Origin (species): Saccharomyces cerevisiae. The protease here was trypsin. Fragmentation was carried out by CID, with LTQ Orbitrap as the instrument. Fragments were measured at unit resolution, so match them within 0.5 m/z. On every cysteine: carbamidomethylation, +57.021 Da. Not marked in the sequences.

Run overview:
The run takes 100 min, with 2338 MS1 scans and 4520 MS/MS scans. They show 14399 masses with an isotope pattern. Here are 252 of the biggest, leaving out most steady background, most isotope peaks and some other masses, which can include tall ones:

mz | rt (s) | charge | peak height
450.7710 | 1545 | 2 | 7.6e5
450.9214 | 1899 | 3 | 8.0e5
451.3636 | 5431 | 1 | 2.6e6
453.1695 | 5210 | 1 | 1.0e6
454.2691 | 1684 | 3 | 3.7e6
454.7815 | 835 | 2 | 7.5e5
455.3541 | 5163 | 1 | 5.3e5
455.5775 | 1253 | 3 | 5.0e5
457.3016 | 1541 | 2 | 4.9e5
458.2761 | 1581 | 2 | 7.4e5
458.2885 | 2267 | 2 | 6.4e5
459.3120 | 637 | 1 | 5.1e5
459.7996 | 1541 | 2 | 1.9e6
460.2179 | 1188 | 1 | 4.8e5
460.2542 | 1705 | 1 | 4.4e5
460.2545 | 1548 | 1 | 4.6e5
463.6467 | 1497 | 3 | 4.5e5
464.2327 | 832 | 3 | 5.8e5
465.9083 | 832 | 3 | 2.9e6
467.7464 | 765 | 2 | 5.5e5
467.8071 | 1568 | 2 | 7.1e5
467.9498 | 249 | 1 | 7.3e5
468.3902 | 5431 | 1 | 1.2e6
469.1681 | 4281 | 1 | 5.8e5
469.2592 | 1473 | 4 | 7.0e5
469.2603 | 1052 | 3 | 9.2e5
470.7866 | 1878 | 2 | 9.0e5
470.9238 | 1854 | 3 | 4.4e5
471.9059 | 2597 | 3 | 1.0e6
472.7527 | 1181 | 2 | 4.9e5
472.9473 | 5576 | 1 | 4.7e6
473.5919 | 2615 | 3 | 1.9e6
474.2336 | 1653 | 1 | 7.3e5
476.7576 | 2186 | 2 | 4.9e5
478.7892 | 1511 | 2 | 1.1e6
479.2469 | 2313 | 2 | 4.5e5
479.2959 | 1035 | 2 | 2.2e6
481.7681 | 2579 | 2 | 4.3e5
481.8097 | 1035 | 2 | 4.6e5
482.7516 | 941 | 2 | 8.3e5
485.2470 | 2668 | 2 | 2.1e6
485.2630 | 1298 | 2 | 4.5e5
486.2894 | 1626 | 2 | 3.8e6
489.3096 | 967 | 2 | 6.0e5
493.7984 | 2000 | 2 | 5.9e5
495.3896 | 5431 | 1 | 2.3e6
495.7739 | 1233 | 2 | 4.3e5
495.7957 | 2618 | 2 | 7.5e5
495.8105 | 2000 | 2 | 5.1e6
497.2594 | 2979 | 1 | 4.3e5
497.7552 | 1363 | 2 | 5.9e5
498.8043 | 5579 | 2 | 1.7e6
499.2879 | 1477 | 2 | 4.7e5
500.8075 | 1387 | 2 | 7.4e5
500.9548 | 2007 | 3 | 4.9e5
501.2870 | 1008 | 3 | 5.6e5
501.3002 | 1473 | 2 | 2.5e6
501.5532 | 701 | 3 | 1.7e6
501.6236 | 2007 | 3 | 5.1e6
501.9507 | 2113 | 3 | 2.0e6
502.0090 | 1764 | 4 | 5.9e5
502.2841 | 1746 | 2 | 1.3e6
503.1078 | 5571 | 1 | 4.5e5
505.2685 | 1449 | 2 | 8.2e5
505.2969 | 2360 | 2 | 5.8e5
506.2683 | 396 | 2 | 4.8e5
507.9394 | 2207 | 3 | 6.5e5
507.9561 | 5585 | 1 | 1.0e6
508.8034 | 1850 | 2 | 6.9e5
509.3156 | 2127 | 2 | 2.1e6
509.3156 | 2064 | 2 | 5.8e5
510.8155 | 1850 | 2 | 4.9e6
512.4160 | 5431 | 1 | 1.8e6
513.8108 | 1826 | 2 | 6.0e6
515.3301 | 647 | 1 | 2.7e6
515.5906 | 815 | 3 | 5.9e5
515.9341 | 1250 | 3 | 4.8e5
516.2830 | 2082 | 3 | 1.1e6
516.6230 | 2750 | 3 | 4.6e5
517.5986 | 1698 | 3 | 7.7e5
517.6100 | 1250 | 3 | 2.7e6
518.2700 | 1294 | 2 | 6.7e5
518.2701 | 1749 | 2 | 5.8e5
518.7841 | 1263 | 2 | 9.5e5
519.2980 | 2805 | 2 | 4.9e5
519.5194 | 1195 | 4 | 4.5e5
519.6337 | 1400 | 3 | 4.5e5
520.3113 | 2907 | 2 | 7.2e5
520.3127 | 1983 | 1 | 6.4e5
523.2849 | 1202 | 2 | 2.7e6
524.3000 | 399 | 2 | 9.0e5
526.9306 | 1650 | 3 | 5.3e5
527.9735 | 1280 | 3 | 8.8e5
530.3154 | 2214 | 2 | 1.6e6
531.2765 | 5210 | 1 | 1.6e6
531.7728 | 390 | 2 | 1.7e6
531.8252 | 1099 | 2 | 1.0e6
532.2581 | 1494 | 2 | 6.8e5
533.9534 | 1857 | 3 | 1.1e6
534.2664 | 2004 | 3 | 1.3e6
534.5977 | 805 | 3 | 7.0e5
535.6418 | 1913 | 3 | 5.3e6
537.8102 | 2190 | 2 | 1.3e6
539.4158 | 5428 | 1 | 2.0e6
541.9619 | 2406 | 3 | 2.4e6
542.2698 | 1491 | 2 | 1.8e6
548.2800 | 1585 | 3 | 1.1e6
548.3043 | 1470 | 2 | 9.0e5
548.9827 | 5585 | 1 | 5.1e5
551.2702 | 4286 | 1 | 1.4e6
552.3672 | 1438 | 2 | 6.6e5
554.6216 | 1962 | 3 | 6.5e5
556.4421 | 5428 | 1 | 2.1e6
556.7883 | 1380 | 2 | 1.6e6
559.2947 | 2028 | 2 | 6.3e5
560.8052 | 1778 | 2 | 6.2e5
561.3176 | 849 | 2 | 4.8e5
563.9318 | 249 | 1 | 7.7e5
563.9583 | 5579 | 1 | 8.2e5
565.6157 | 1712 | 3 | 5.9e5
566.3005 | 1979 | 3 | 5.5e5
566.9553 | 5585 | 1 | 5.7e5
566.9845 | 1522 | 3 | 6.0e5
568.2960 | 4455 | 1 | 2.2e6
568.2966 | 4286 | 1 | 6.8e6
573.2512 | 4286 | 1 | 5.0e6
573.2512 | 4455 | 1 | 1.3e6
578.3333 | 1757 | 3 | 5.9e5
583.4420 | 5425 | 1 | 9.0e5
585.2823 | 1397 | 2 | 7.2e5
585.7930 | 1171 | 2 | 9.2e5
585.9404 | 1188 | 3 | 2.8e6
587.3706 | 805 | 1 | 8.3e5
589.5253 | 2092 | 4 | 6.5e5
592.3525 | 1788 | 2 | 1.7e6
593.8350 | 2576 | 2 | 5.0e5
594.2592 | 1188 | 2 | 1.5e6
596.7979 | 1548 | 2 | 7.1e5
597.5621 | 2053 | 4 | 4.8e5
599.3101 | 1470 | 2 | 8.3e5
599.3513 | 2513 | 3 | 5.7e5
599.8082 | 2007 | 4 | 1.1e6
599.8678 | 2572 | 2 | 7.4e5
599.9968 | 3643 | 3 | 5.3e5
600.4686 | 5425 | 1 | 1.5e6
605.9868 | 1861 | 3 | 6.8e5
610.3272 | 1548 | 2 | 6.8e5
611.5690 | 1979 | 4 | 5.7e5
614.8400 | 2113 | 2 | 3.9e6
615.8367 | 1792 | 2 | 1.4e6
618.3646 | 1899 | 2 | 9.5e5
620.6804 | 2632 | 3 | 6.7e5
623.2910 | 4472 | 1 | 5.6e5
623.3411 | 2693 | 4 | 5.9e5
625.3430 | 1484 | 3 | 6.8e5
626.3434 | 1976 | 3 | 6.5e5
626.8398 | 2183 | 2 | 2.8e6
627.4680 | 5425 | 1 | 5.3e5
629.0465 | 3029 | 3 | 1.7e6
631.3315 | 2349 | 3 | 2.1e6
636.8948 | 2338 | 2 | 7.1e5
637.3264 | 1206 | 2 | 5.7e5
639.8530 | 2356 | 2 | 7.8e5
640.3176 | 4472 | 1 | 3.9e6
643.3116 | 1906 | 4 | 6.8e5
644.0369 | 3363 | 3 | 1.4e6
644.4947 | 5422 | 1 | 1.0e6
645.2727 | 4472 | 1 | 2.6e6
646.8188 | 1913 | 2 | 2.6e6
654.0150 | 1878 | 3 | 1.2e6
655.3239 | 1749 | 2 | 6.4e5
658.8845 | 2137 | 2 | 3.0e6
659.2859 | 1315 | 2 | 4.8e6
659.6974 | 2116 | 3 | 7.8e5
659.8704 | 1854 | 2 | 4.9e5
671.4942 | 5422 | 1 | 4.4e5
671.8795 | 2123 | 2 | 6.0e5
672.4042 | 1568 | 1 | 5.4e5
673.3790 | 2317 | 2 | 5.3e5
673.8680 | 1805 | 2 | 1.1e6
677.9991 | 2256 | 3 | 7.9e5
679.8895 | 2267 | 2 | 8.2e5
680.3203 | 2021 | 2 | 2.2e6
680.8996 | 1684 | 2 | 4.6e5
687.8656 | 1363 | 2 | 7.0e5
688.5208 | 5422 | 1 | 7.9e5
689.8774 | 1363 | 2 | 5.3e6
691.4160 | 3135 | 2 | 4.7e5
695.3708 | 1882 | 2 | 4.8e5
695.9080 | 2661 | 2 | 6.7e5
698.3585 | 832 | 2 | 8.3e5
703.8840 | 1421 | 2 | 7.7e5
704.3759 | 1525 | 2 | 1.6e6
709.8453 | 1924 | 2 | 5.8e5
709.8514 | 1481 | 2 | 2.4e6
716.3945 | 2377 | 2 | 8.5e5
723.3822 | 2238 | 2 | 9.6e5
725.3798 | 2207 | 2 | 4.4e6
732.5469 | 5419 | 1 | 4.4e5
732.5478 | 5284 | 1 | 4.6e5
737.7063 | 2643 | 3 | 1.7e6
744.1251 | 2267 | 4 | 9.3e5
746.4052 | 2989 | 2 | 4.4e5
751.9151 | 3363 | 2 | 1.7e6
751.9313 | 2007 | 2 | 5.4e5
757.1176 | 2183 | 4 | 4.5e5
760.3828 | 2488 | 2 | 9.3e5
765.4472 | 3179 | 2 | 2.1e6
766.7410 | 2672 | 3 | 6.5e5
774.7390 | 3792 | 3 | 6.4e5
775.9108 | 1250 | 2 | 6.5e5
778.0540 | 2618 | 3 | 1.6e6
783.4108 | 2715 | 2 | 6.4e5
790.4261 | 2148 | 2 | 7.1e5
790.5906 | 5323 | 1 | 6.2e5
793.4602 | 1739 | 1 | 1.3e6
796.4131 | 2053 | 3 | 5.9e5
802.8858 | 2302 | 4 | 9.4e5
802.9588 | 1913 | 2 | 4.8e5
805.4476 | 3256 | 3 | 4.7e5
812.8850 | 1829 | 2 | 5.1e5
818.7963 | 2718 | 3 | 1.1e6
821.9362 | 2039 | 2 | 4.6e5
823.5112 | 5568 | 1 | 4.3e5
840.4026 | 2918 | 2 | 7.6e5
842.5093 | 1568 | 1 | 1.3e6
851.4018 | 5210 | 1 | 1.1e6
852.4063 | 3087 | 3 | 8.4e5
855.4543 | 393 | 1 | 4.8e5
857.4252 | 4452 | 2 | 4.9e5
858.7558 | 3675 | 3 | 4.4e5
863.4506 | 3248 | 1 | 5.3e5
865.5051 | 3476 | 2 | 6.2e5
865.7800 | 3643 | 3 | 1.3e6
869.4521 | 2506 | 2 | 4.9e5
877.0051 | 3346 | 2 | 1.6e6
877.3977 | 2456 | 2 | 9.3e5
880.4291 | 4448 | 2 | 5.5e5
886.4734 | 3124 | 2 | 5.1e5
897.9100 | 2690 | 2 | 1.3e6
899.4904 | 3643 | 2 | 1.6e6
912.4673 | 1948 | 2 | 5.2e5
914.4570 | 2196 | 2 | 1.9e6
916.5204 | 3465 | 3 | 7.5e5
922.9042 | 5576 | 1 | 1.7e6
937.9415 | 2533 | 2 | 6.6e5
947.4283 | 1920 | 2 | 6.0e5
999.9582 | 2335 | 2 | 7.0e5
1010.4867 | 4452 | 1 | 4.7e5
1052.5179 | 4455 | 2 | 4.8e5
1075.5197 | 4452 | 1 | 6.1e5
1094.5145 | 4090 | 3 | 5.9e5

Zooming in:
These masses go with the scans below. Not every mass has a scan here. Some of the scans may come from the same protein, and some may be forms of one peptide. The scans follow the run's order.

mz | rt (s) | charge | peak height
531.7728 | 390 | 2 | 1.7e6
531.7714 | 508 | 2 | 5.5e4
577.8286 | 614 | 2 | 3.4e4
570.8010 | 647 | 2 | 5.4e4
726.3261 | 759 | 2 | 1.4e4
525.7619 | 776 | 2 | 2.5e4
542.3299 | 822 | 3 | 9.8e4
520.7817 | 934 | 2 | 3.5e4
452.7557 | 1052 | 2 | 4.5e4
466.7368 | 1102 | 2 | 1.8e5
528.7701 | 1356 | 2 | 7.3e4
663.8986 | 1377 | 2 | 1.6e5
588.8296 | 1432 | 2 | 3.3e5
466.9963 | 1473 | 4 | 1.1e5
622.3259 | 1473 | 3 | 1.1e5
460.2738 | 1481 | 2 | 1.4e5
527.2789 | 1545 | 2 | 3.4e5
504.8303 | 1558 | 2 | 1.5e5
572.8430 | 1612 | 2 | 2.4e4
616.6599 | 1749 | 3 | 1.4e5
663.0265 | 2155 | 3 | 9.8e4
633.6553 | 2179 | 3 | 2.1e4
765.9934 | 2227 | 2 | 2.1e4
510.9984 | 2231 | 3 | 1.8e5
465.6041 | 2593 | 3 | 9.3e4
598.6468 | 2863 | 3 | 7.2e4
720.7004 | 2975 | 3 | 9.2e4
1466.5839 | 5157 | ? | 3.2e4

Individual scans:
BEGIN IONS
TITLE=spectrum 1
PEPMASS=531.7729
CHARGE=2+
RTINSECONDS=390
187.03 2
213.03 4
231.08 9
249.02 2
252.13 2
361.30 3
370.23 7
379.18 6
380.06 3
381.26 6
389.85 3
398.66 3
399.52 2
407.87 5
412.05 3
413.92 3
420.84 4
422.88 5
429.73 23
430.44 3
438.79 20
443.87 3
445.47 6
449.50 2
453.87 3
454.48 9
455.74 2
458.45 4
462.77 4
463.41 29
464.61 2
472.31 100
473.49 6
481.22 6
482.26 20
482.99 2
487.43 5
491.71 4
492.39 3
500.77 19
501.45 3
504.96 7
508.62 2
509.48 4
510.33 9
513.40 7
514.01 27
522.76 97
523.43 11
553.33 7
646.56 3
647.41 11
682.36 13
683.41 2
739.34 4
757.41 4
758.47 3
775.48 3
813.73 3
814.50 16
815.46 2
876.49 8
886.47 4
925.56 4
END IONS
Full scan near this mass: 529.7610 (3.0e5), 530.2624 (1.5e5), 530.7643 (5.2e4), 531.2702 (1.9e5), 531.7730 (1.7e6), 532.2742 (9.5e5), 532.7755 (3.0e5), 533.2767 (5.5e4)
Peptide: VSTQHEK(+4)ET
How sure: very strong
Interpreted peaks: y2-H2O 231.08; y3 381.26; y7-H2O(2+) 429.73; y7(2+) 438.79; b8-H2O(2+) 463.41; b8(2+) 472.31; y8(2+) 482.26; y4-H2O 492.39; y4 510.33; precursor-H2O(2+) 522.76; b5 553.33; y5 647.41; b6 682.36; b6 iso1 683.41; y6-H2O 757.41; y6 775.48; b7 814.50; b7 iso1 815.46; y7 876.49; b8-H2O 925.56

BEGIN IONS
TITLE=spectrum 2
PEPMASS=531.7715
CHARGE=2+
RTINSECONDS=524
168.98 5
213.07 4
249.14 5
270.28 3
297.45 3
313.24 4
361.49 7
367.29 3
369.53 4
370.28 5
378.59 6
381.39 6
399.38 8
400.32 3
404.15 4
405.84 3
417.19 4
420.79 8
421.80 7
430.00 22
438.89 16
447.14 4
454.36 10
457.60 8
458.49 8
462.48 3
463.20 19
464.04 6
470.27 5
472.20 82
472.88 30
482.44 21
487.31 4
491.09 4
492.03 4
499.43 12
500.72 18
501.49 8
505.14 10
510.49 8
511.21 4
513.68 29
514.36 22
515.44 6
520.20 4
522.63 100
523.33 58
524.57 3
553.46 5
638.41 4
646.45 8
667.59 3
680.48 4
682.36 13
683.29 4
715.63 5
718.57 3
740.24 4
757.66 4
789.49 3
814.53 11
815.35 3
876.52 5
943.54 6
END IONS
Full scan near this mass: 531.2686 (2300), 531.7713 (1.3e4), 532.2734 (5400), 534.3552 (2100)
The same precursor as scan 1, but 2 min later. Shared peaks include scan 1's b6, b7, b8(2+), y3, y4, y7, y7(2+) and y8(2+).
Peptide: VSTQHEK(+4)ET
How sure: very strong
Interpreted peaks: y2 249.14; b3-H2O 270.28; y3 381.39; y7-H2O(2+) 430.00; y7(2+) 438.89; b8(2+) 472.20; y8(2+) 482.44; y4 510.49; precursor-H2O(2+) 522.63; b5 553.46; b6 682.36; b6 iso1 683.29; b7 814.53; b7 iso1 815.35; y7 876.52; b8 943.54

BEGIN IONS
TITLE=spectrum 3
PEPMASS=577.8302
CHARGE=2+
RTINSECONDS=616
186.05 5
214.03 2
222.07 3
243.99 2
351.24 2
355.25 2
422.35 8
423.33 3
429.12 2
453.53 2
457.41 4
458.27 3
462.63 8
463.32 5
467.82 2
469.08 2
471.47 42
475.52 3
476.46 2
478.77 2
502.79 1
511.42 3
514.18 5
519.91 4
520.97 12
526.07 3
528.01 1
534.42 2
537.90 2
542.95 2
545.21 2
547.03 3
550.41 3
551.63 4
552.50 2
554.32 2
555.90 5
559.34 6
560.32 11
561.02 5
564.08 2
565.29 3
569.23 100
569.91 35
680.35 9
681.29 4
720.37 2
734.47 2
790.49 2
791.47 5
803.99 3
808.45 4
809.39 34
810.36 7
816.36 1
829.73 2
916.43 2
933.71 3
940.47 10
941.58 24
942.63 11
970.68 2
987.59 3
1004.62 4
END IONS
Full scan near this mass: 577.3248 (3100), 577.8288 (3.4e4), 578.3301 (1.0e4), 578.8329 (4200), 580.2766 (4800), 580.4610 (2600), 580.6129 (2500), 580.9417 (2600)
Peptide: NVK(+4)EEETVAK(+4)
How sure: very strong
Interpreted peaks: a2 186.05; y2 222.07; y4 422.35; b4-H2O 457.41; y8-H2O(2+) 462.63; y8(2+) 471.47; b4 475.52; y9(2+) 520.97; y5-NH3 534.42; precursor-H2O(2+) 569.23; y6 680.35; y6 iso1 681.29; y7-H2O 791.47; y7 809.39; y7 iso1 810.36; b8-NH3 916.43; b8 933.71; y8 941.58; y8 iso1 942.63; b9-NH3 987.59; b9 1004.62

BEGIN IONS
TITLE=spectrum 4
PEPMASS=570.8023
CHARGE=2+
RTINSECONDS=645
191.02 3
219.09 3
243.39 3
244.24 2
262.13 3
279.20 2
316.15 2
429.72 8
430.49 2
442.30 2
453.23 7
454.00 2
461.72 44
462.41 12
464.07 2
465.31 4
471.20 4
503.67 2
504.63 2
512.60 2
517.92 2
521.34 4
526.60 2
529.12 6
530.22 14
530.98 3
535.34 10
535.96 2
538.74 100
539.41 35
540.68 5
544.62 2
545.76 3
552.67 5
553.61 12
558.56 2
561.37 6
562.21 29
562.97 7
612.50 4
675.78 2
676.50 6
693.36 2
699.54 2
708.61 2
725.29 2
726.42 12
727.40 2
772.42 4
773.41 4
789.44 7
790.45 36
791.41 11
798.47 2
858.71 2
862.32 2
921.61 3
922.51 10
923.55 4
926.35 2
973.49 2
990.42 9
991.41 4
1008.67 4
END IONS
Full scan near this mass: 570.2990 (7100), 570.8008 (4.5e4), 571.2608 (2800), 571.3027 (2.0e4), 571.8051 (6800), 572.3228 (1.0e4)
Peptide: AFK(+4)NM(ox)SYQK(+4)
How sure: very strong
Interpreted peaks: a2 191.02; b2 219.09; y2-NH3 262.13; y2 279.20; y3 442.30; y7(2+) 461.72; b4 465.31; y8(2+) 535.34; b5 612.50; y5 676.50; b6 699.54; y6-H2O 772.42; y6-NH3 773.41; y6 790.45; y6 iso1 791.41; y7 922.51; y7 iso1 923.55; b8-NH3 973.49; b8 990.42; b8 iso1 991.41

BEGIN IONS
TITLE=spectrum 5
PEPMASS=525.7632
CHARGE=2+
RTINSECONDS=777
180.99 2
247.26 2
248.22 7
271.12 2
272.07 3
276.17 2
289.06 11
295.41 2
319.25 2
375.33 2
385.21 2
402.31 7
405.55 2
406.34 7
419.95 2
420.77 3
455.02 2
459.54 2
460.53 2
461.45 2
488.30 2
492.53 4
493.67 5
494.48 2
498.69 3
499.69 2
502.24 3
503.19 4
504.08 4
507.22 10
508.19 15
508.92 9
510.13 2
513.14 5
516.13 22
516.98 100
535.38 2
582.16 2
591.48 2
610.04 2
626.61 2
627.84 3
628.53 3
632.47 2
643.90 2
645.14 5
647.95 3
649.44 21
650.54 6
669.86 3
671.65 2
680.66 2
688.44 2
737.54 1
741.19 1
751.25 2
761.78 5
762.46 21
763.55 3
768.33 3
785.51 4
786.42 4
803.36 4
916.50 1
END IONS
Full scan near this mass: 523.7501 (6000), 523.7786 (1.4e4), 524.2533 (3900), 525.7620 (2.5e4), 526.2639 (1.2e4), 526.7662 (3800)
Peptide: CQINESAPK(+4)
How sure: very strong
Interpreted peaks: y2 248.22; b2-H2O 271.12; b2-NH3 272.07; b2 289.06; b3 402.31; y4 406.34; b4 516.13; precursor-H2O(2+) 516.98; b5 645.14; y6 649.44; y6 iso1 650.54; y7 762.46; y7 iso1 763.55; b7 803.36

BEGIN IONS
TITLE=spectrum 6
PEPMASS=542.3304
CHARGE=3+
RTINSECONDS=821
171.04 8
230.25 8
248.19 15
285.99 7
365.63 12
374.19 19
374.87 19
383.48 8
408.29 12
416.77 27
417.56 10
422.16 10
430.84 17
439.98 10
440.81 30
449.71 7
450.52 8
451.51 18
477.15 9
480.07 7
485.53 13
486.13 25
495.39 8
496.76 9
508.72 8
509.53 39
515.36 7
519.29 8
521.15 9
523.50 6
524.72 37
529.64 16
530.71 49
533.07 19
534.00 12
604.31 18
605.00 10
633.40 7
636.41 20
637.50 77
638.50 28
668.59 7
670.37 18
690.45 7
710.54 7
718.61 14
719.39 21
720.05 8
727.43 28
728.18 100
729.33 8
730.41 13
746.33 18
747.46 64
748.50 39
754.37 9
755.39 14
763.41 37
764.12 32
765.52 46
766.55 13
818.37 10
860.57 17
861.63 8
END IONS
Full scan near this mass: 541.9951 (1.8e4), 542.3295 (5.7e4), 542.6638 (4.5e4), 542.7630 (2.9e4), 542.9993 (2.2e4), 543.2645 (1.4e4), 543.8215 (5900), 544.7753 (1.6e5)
Peptide: VADK(+4)SQNIQSVAK(+4)PK(+4)
How sure: very strong
Interpreted peaks: b2 171.04; y2-H2O 230.25; y2 248.19; b3 285.99; y7(2+) 383.48; b8(2+) or y8-H2O(2+) 430.84; y8(2+) 439.98; y4 451.51; y9(2+) 496.76; y14(3+) 509.53; y11(2+) 604.31; b6 633.40; y6 637.50; y6 iso1 638.50; y12(2+) 670.37; y13(2+) 728.18; b7 747.46; b7 iso1 748.50; y14(2+) 763.41; y7 765.52; y7 iso1 766.55; b8 860.57

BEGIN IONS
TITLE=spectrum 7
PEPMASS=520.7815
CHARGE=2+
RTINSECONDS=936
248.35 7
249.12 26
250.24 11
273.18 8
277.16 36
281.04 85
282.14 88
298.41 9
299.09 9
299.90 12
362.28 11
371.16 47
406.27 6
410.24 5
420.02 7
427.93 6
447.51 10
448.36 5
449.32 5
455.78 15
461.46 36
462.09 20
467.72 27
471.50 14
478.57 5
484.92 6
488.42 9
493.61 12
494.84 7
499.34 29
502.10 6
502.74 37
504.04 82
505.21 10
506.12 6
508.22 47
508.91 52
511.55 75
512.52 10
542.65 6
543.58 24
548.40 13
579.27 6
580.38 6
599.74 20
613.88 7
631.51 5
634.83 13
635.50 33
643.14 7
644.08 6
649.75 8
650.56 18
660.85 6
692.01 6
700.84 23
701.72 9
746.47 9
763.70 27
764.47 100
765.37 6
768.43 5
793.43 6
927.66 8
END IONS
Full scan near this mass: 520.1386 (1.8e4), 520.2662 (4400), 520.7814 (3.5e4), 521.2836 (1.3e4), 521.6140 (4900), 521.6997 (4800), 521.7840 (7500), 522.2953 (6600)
Peptide: IYESSVNPK(+4)
How sure: very strong
Interpreted peaks: y2 248.35; a2 249.12; b2 277.16; y3 362.28; b3 406.27; y4 461.46; precursor-H2O(2+) 511.55; y5 548.40; b5 580.38; y6 635.50; y7-H2O 746.47; y7 764.47; y7 iso1 765.37; b7 793.43; y8 927.66

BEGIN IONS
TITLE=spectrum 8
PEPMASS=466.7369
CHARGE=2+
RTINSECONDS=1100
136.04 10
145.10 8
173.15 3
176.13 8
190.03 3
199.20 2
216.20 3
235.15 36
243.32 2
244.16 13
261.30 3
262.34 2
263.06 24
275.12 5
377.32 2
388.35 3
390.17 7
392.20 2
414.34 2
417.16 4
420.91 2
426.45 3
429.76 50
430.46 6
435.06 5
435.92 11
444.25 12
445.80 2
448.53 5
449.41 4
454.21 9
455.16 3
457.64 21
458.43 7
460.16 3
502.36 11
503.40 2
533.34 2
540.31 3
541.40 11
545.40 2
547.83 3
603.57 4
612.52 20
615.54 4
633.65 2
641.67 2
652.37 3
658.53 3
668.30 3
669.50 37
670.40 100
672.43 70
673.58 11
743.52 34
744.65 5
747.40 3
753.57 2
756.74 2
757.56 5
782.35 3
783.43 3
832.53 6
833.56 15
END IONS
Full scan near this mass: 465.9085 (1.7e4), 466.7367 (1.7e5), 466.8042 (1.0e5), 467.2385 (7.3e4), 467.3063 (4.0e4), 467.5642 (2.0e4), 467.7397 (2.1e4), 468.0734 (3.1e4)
Peptide: VYEDFQK(+4)
How sure: very strong
Interpreted peaks: imm(Y) 136.04; a2 235.15; y2-H2O 261.30; b2 263.06; b3 392.20; y3 426.45; precursor-H2O(2+) 457.64; y4 541.40; y5-H2O 652.37; y5 670.40; b6 782.35; y6 833.56

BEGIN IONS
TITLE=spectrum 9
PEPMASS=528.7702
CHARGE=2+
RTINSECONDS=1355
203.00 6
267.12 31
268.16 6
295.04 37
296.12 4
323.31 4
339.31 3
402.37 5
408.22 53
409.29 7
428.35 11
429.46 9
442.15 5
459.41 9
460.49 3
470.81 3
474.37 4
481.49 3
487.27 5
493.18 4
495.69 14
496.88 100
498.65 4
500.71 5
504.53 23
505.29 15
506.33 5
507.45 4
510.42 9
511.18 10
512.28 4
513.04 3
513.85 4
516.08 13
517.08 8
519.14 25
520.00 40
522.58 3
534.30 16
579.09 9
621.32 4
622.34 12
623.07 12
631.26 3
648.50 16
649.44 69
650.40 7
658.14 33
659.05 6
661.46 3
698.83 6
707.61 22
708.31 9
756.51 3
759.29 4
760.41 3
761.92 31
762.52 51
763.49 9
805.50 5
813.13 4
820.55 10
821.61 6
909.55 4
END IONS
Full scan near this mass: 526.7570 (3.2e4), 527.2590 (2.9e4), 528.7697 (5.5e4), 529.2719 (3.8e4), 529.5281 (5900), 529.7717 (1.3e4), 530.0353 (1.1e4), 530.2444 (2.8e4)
Peptide: M(ox)FIDPNATK(+4)
How sure: very strong
Interpreted peaks: a2 267.12; b2 295.04; y3 323.31; b3 408.22; b3 iso1 409.29; precursor-H2O(2+) 520.00; y5 534.30; y6-H2O 631.26; y6 649.44; y6 iso1 650.40; y7 762.52; y7 iso1 763.49; b7 805.50; y8 909.55

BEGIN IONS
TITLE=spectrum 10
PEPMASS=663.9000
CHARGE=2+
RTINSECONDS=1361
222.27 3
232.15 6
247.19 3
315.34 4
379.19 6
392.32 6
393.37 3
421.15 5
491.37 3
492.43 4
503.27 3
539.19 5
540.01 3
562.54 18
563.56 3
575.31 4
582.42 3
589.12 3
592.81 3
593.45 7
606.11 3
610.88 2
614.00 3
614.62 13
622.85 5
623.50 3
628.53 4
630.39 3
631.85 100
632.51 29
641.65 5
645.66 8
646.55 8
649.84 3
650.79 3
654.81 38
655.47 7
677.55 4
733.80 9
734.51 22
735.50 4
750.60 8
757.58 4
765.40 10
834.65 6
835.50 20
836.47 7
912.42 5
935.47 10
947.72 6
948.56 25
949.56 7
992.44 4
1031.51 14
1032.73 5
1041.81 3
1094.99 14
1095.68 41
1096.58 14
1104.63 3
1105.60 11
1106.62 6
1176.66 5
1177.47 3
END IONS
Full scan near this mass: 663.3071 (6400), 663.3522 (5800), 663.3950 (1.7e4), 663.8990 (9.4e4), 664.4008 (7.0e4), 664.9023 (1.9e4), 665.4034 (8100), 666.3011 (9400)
Peptide: VK(+4)M(ox)LTGDAVGIAK(+4)
How sure: very strong
Interpreted peaks: y2 222.27; b2 232.15; b3 379.19; y4 392.32; y5 491.37; b4 492.43; y6 562.54; y6 iso1 563.56; b5-H2O 575.31; b5 593.45; y12(2+) 614.62; b6-H2O 632.51; precursor-H2O(2+) 654.81; y7 677.55; y8 734.51; y8 iso1 735.50; b7 765.40; y9 835.50; b8 836.47; b9 935.47; y10 948.56; y10 iso1 949.56; b10 992.44; y11 1095.68; y11 iso1 1096.58; b11 1105.60; b11 iso1 1106.62; b12 1176.66; b12 iso1 1177.47

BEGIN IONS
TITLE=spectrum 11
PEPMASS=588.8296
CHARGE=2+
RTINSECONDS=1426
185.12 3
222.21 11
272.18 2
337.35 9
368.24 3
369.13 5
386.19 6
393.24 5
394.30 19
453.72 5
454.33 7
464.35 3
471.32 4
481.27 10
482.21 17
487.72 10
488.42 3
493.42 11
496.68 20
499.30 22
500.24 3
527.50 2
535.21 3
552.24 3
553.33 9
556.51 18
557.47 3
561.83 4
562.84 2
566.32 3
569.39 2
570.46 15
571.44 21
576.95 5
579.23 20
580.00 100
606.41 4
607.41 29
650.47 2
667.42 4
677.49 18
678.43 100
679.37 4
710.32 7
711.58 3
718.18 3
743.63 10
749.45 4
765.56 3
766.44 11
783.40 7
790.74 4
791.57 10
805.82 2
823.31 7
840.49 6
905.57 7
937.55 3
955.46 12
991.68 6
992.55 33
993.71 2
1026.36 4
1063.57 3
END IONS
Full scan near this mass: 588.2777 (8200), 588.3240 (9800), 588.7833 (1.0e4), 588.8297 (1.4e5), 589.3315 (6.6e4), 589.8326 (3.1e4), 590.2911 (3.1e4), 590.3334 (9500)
Peptide: LASNLANVGDAK(+4)
How sure: very strong
Interpreted peaks: b2 185.12; y2 222.21; b3 272.18; y3 337.35; b4-H2O 368.24; b4 386.19; y4 394.30; a5 471.32; b5-H2O 481.27; b5-NH3 482.21; y5 493.42; b5 499.30; b5 iso1 500.24; b6-NH3 553.33; b6 570.46; precursor-H2O(2+) 580.00; y6 607.41; b7-NH3 667.42; y7 678.43; y7 iso1 679.37; b8-H2O 765.56; b8-NH3 766.44; b8 783.40; y8 791.57; b9 840.49; y9 905.57; b10-H2O 937.55; b10 955.46; y10 992.55; y10 iso1 993.71; y11 1063.57

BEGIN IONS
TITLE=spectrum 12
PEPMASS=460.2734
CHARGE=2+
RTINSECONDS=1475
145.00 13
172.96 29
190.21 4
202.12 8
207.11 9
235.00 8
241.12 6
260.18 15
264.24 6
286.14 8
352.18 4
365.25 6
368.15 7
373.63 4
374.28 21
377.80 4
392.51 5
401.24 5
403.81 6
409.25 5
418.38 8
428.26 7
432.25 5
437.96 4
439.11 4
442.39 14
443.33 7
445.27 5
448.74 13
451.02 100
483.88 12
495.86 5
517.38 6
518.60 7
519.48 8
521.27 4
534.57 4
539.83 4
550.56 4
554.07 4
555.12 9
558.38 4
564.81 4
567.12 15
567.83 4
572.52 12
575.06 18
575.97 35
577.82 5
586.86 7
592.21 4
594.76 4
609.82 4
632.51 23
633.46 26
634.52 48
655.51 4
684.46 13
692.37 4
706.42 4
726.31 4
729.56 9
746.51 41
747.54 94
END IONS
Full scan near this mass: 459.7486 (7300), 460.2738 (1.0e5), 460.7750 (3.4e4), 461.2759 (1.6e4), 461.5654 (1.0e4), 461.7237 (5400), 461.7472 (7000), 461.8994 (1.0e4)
Peptide: TAIDTPLGK(+4)
How sure: very strong
Interpreted peaks: a2 145.00; b2 172.96; y2-H2O 190.21; y5(2+) 260.18; b3 286.14; y7(2+) 374.28; y4 418.38; precursor-H2O(2+) 451.02; y5 519.48; y6 634.52; a7 684.46; y7-H2O 729.56; y7 747.54

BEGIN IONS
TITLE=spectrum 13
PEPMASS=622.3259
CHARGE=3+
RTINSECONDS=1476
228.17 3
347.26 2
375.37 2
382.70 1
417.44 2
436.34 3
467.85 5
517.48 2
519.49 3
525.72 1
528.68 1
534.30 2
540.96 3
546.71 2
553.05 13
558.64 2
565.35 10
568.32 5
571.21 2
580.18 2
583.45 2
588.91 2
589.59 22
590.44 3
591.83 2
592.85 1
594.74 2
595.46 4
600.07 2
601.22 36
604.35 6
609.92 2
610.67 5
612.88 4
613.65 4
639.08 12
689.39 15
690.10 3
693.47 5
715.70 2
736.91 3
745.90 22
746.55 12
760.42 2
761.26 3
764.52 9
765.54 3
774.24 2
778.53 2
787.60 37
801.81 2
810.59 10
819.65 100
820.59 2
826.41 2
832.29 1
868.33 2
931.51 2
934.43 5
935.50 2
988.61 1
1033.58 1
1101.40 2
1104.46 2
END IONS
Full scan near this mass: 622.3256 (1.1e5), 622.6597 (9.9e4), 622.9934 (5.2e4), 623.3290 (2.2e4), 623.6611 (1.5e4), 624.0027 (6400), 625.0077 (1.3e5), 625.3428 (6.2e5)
Peptide: VKM(ox)LTGDAVGIAKETCR
How sure: very strong
Interpreted peaks: b2 228.17; b3 375.37; y3 436.34; y8(2+) 467.85; y10(2+) 553.05; y4 565.35; b5 or y16(3+) 589.59; y11(2+) 610.67; y12(2+) 639.08; y13(2+) 689.39; y5 693.47; y14(2+) 745.90; y6 764.52; y6 iso1 765.54; y15-H2O(2+) 810.59; y15(2+) 819.65; b10 988.61

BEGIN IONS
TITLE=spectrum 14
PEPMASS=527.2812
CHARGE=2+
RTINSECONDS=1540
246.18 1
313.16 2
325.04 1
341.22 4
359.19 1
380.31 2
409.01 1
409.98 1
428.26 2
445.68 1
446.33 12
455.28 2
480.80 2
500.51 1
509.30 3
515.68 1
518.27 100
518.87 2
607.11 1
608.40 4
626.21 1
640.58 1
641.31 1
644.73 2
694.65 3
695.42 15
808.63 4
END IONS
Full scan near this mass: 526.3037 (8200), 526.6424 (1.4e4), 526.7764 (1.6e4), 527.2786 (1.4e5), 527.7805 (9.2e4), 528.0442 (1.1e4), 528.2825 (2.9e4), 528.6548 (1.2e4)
Peptide: SGTISPWSSK(+4)
How sure: very strong
Interpreted peaks: b4-H2O 341.22; b5 446.33; y8(2+) 455.28; precursor-H2O(2+) 518.27; y5 608.40; y6 695.42; y7 808.63

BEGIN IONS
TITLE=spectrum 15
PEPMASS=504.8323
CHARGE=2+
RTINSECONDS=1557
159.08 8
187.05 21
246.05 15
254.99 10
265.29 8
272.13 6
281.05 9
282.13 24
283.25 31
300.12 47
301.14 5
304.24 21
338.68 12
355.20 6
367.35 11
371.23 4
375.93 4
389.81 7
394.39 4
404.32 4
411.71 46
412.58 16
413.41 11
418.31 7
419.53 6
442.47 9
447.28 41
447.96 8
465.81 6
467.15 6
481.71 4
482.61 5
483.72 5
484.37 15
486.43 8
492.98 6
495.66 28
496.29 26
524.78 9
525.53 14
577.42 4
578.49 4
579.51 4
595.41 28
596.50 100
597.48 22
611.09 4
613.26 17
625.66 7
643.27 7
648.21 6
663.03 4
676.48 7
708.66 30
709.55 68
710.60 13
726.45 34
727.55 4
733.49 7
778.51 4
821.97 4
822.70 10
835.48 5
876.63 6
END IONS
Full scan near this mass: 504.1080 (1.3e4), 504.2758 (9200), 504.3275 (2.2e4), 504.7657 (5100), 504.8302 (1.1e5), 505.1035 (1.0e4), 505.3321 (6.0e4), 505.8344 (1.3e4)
Peptide: DALIAIEK(+4)K(+4)
How sure: very strong
Interpreted peaks: a2 159.08; b2 187.05; y2-H2O 265.29; a3 272.13; b3-H2O 282.13; y2 283.25; b3 300.12; y3-H2O 394.39; y7(2+) 411.71; y8(2+) 447.28; b5 484.37; y4 525.53; y5-H2O 578.49; y5 596.50; y6 709.55; y6 iso1 710.60; b7 726.45; b7 iso1 727.55; y7 822.70; y8-NH3 876.63

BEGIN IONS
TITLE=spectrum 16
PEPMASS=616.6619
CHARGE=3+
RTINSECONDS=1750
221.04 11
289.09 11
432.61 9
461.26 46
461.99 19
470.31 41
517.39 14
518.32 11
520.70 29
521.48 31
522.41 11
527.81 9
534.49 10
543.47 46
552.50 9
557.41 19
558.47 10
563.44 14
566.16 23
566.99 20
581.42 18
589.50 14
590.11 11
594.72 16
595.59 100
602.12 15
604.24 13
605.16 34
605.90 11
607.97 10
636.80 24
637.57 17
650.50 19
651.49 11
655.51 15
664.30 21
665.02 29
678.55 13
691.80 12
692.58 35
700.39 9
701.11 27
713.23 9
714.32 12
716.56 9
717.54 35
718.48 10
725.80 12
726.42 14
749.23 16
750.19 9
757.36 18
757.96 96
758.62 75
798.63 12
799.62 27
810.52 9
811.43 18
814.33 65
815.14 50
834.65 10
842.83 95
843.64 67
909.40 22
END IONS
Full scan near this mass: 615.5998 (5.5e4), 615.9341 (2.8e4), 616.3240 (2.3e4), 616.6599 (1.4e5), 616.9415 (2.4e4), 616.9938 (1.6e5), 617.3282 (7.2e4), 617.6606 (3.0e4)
Peptide: YGLNQM(ox)ADEK(+4)ESLVVK(+4)
How sure: very strong
Interpreted peaks: b2 221.04; y8(2+) 470.31; y9(2+) 527.81; y14(3+) 543.47; y10(2+) 563.44; y11(2+) 636.80; b11(2+) 650.50; y6 678.55; y12(2+) 701.11; y13(2+) 757.96; y7 810.52; y14(2+) 814.33; y15(2+) 842.83; b8 909.40

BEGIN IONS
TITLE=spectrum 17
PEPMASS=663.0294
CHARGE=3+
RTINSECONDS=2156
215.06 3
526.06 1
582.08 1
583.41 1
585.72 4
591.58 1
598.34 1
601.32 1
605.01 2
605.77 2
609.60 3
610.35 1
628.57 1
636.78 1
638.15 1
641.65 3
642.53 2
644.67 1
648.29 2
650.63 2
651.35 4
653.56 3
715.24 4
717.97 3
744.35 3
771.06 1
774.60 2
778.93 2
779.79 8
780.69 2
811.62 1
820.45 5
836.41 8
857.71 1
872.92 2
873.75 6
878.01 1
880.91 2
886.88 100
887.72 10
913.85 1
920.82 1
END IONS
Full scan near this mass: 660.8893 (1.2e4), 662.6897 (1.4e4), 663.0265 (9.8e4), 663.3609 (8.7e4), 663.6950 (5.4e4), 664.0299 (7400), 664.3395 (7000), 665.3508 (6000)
Peptide: TITLEVESSDTIDNVK(+4)SK(+4)
How sure: strong
Interpreted peaks: b2 215.06; y13(2+) 715.24; y14(2+) 779.79; y15(2+) 836.41; y16(2+) 886.88

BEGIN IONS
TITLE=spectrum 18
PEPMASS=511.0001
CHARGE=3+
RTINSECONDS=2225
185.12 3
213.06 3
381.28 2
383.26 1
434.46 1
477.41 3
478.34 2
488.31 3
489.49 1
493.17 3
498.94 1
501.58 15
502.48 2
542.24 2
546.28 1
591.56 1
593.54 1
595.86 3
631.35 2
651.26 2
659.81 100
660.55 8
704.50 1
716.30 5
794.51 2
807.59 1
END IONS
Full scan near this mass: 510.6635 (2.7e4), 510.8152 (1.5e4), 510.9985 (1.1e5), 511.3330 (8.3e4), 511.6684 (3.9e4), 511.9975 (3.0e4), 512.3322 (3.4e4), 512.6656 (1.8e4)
Peptide: VIGAVNTVIPLGNK(+4)K(+4)
How sure: strong
Interpreted peaks: a2 185.12; b2 213.06; y11(2+) 595.86; y12(2+) 631.35; y13(2+) 659.81

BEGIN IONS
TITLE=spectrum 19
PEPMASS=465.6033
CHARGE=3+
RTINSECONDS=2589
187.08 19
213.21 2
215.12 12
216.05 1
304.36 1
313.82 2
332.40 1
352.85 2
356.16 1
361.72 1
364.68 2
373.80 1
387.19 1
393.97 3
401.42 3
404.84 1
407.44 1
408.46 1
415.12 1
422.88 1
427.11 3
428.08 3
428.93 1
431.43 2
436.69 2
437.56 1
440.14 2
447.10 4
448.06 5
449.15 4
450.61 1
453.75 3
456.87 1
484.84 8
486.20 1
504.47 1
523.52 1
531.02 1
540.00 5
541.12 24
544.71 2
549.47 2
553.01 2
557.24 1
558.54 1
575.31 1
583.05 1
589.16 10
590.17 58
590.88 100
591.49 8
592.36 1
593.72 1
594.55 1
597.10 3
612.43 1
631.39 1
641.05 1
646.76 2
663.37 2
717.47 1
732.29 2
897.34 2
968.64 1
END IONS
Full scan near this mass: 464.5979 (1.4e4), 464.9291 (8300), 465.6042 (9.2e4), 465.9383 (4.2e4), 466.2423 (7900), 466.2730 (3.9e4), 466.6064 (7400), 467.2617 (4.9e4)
Peptide: TLVIAPYFTTHK(+4)
How sure: very weak
Interpreted peaks: a2 187.08; b2 215.12; b4 427.11; y7-H2O(2+) 440.14; y8(2+) 484.84; y9(2+) 541.12; y10(2+) 590.88; y7 897.34

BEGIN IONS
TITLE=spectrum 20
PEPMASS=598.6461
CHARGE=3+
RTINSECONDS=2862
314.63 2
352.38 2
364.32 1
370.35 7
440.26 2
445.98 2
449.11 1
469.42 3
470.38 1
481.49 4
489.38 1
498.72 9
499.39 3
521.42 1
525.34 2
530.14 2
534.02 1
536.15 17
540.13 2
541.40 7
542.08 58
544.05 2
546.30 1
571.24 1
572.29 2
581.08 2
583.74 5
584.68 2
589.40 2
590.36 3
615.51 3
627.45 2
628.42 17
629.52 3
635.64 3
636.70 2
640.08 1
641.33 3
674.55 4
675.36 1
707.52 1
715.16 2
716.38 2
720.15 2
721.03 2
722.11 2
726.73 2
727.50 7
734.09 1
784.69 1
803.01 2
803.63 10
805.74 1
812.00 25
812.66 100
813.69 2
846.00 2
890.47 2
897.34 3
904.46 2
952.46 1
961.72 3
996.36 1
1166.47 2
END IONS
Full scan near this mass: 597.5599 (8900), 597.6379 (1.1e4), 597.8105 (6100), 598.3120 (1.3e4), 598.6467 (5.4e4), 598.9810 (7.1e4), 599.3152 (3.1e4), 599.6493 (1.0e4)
Peptide: AVPIYATTSYVFENSK(+4)
How sure: very strong
Interpreted peaks: y7(2+) 445.98; y4 481.49; y10(2+) 590.36; b6 615.51; y5 628.42; y5 iso1 629.52; y6 727.50; y14-H2O(2+) 803.63; y14(2+) 812.66; y7 890.47

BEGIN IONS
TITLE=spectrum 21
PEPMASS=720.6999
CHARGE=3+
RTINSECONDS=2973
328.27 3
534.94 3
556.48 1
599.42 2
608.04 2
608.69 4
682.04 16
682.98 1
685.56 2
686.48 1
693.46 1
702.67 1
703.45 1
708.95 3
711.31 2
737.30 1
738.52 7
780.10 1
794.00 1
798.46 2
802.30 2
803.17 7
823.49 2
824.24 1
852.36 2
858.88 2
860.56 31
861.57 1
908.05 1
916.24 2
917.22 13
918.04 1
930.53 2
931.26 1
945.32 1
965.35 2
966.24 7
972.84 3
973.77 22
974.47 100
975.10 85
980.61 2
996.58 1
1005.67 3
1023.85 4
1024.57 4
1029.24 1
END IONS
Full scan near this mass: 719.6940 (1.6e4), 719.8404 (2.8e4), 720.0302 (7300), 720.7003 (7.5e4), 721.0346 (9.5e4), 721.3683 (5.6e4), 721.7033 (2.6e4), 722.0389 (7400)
Peptide: LVDLDELFEQQHNNQSVK(+4)
How sure: very strong
Interpreted peaks: b3 328.27; y9-H2O(2+) 534.94; y10(2+) 608.69; y11(2+) 682.04; y12(2+) 738.52; y13(2+) 803.17; y14(2+) 860.56; y15(2+) 917.22; y16(2+) 974.47; b17(2+) 1005.67; y17(2+) 1023.85

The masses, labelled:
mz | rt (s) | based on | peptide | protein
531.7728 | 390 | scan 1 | VSTQHEK(+4)ET | PMA1
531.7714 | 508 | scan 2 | VSTQHEK(+4)ET | PMA1
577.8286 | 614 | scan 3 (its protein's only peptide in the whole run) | NVK(+4)EEETVAK(+4) | RPS8A (rests on one peptide)
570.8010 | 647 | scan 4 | AFK(+4)NM(ox)SYQK(+4) | CDC60
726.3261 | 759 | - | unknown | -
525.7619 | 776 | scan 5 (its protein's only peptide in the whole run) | CQINESAPK(+4) | MYO5 (rests on one peptide)
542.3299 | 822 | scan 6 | VADK(+4)SQNIQSVAK(+4)PK(+4) | PYC2
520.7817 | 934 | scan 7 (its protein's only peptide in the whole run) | IYESSVNPK(+4) | THR4 (rests on one peptide)
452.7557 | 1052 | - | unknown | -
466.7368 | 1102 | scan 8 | VYEDFQK(+4) | PYC2 (or a close relative)
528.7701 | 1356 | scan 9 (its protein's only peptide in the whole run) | M(ox)FIDPNATK(+4) | EIS1 (rests on one peptide)
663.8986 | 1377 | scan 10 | VK(+4)M(ox)LTGDAVGIAK(+4) | PMA1
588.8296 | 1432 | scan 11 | LASNLANVGDAK(+4) | MET17
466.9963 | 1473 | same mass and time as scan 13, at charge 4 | VKM(ox)LTGDAVGIAKETCR | PMA1
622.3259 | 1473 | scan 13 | VKM(ox)LTGDAVGIAKETCR | PMA1
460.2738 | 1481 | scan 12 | TAIDTPLGK(+4) | ARO1
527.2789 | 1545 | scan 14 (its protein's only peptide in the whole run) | SGTISPWSSK(+4) | ADE6 (rests on one peptide)
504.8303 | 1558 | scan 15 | DALIAIEK(+4)K(+4) | CDC60
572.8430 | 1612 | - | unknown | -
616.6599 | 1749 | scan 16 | YGLNQM(ox)ADEK(+4)ESLVVK(+4) | PMA1
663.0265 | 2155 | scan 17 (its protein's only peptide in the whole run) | TITLEVESSDTIDNVK(+4)SK(+4) | RPL40A (or a close relative) (rests on one peptide)
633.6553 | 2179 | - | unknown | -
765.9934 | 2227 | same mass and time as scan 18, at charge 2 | VIGAVNTVIPLGNK(+4)K(+4) | ARO1
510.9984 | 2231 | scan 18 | VIGAVNTVIPLGNK(+4)K(+4) | ARO1
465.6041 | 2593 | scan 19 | TLVIAPYFTTHK(+4) (only a guess) | MET17, if the peptide is right
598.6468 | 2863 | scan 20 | AVPIYATTSYVFENSK(+4) | MET17
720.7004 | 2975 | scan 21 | LVDLDELFEQQHNNQSVK(+4) | ARO1
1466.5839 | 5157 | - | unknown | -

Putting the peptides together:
- Scans 1, 2, 10, 13 and 16: 4 peptides of Plasma membrane ATPase 1 (PMA1, P05030). These scans cover residues 100-115, 554-570 and 910-918 of its 918 residues.
- Scans 4 and 15: 2 peptides of Leucine--tRNA ligase, cytoplasmic (CDC60, P26637). These scans cover residues 14-22 and 350-358 of its 1090 residues.
- Scans 6 and 8: 2 peptides of Pyruvate carboxylase 2 (PYC2, P32327). These scans cover residues 1007-1013 and 1081-1095 of its 1180 residues. 1 of the peptides could also come from a close relative.
- Scans 11 and 20: 2 peptides of Homocysteine/cysteine synthase (MET17, P06106). These scans cover residues 26-41 and 375-386 of its 444 residues. Scan 19 may belong here too.
- Scans 12, 18 and 21: 3 peptides of Pentafunctional AROM polypeptide (ARO1, P08566). These scans cover residues 148-156, 916-933 and 1386-1400 of its 1588 residues.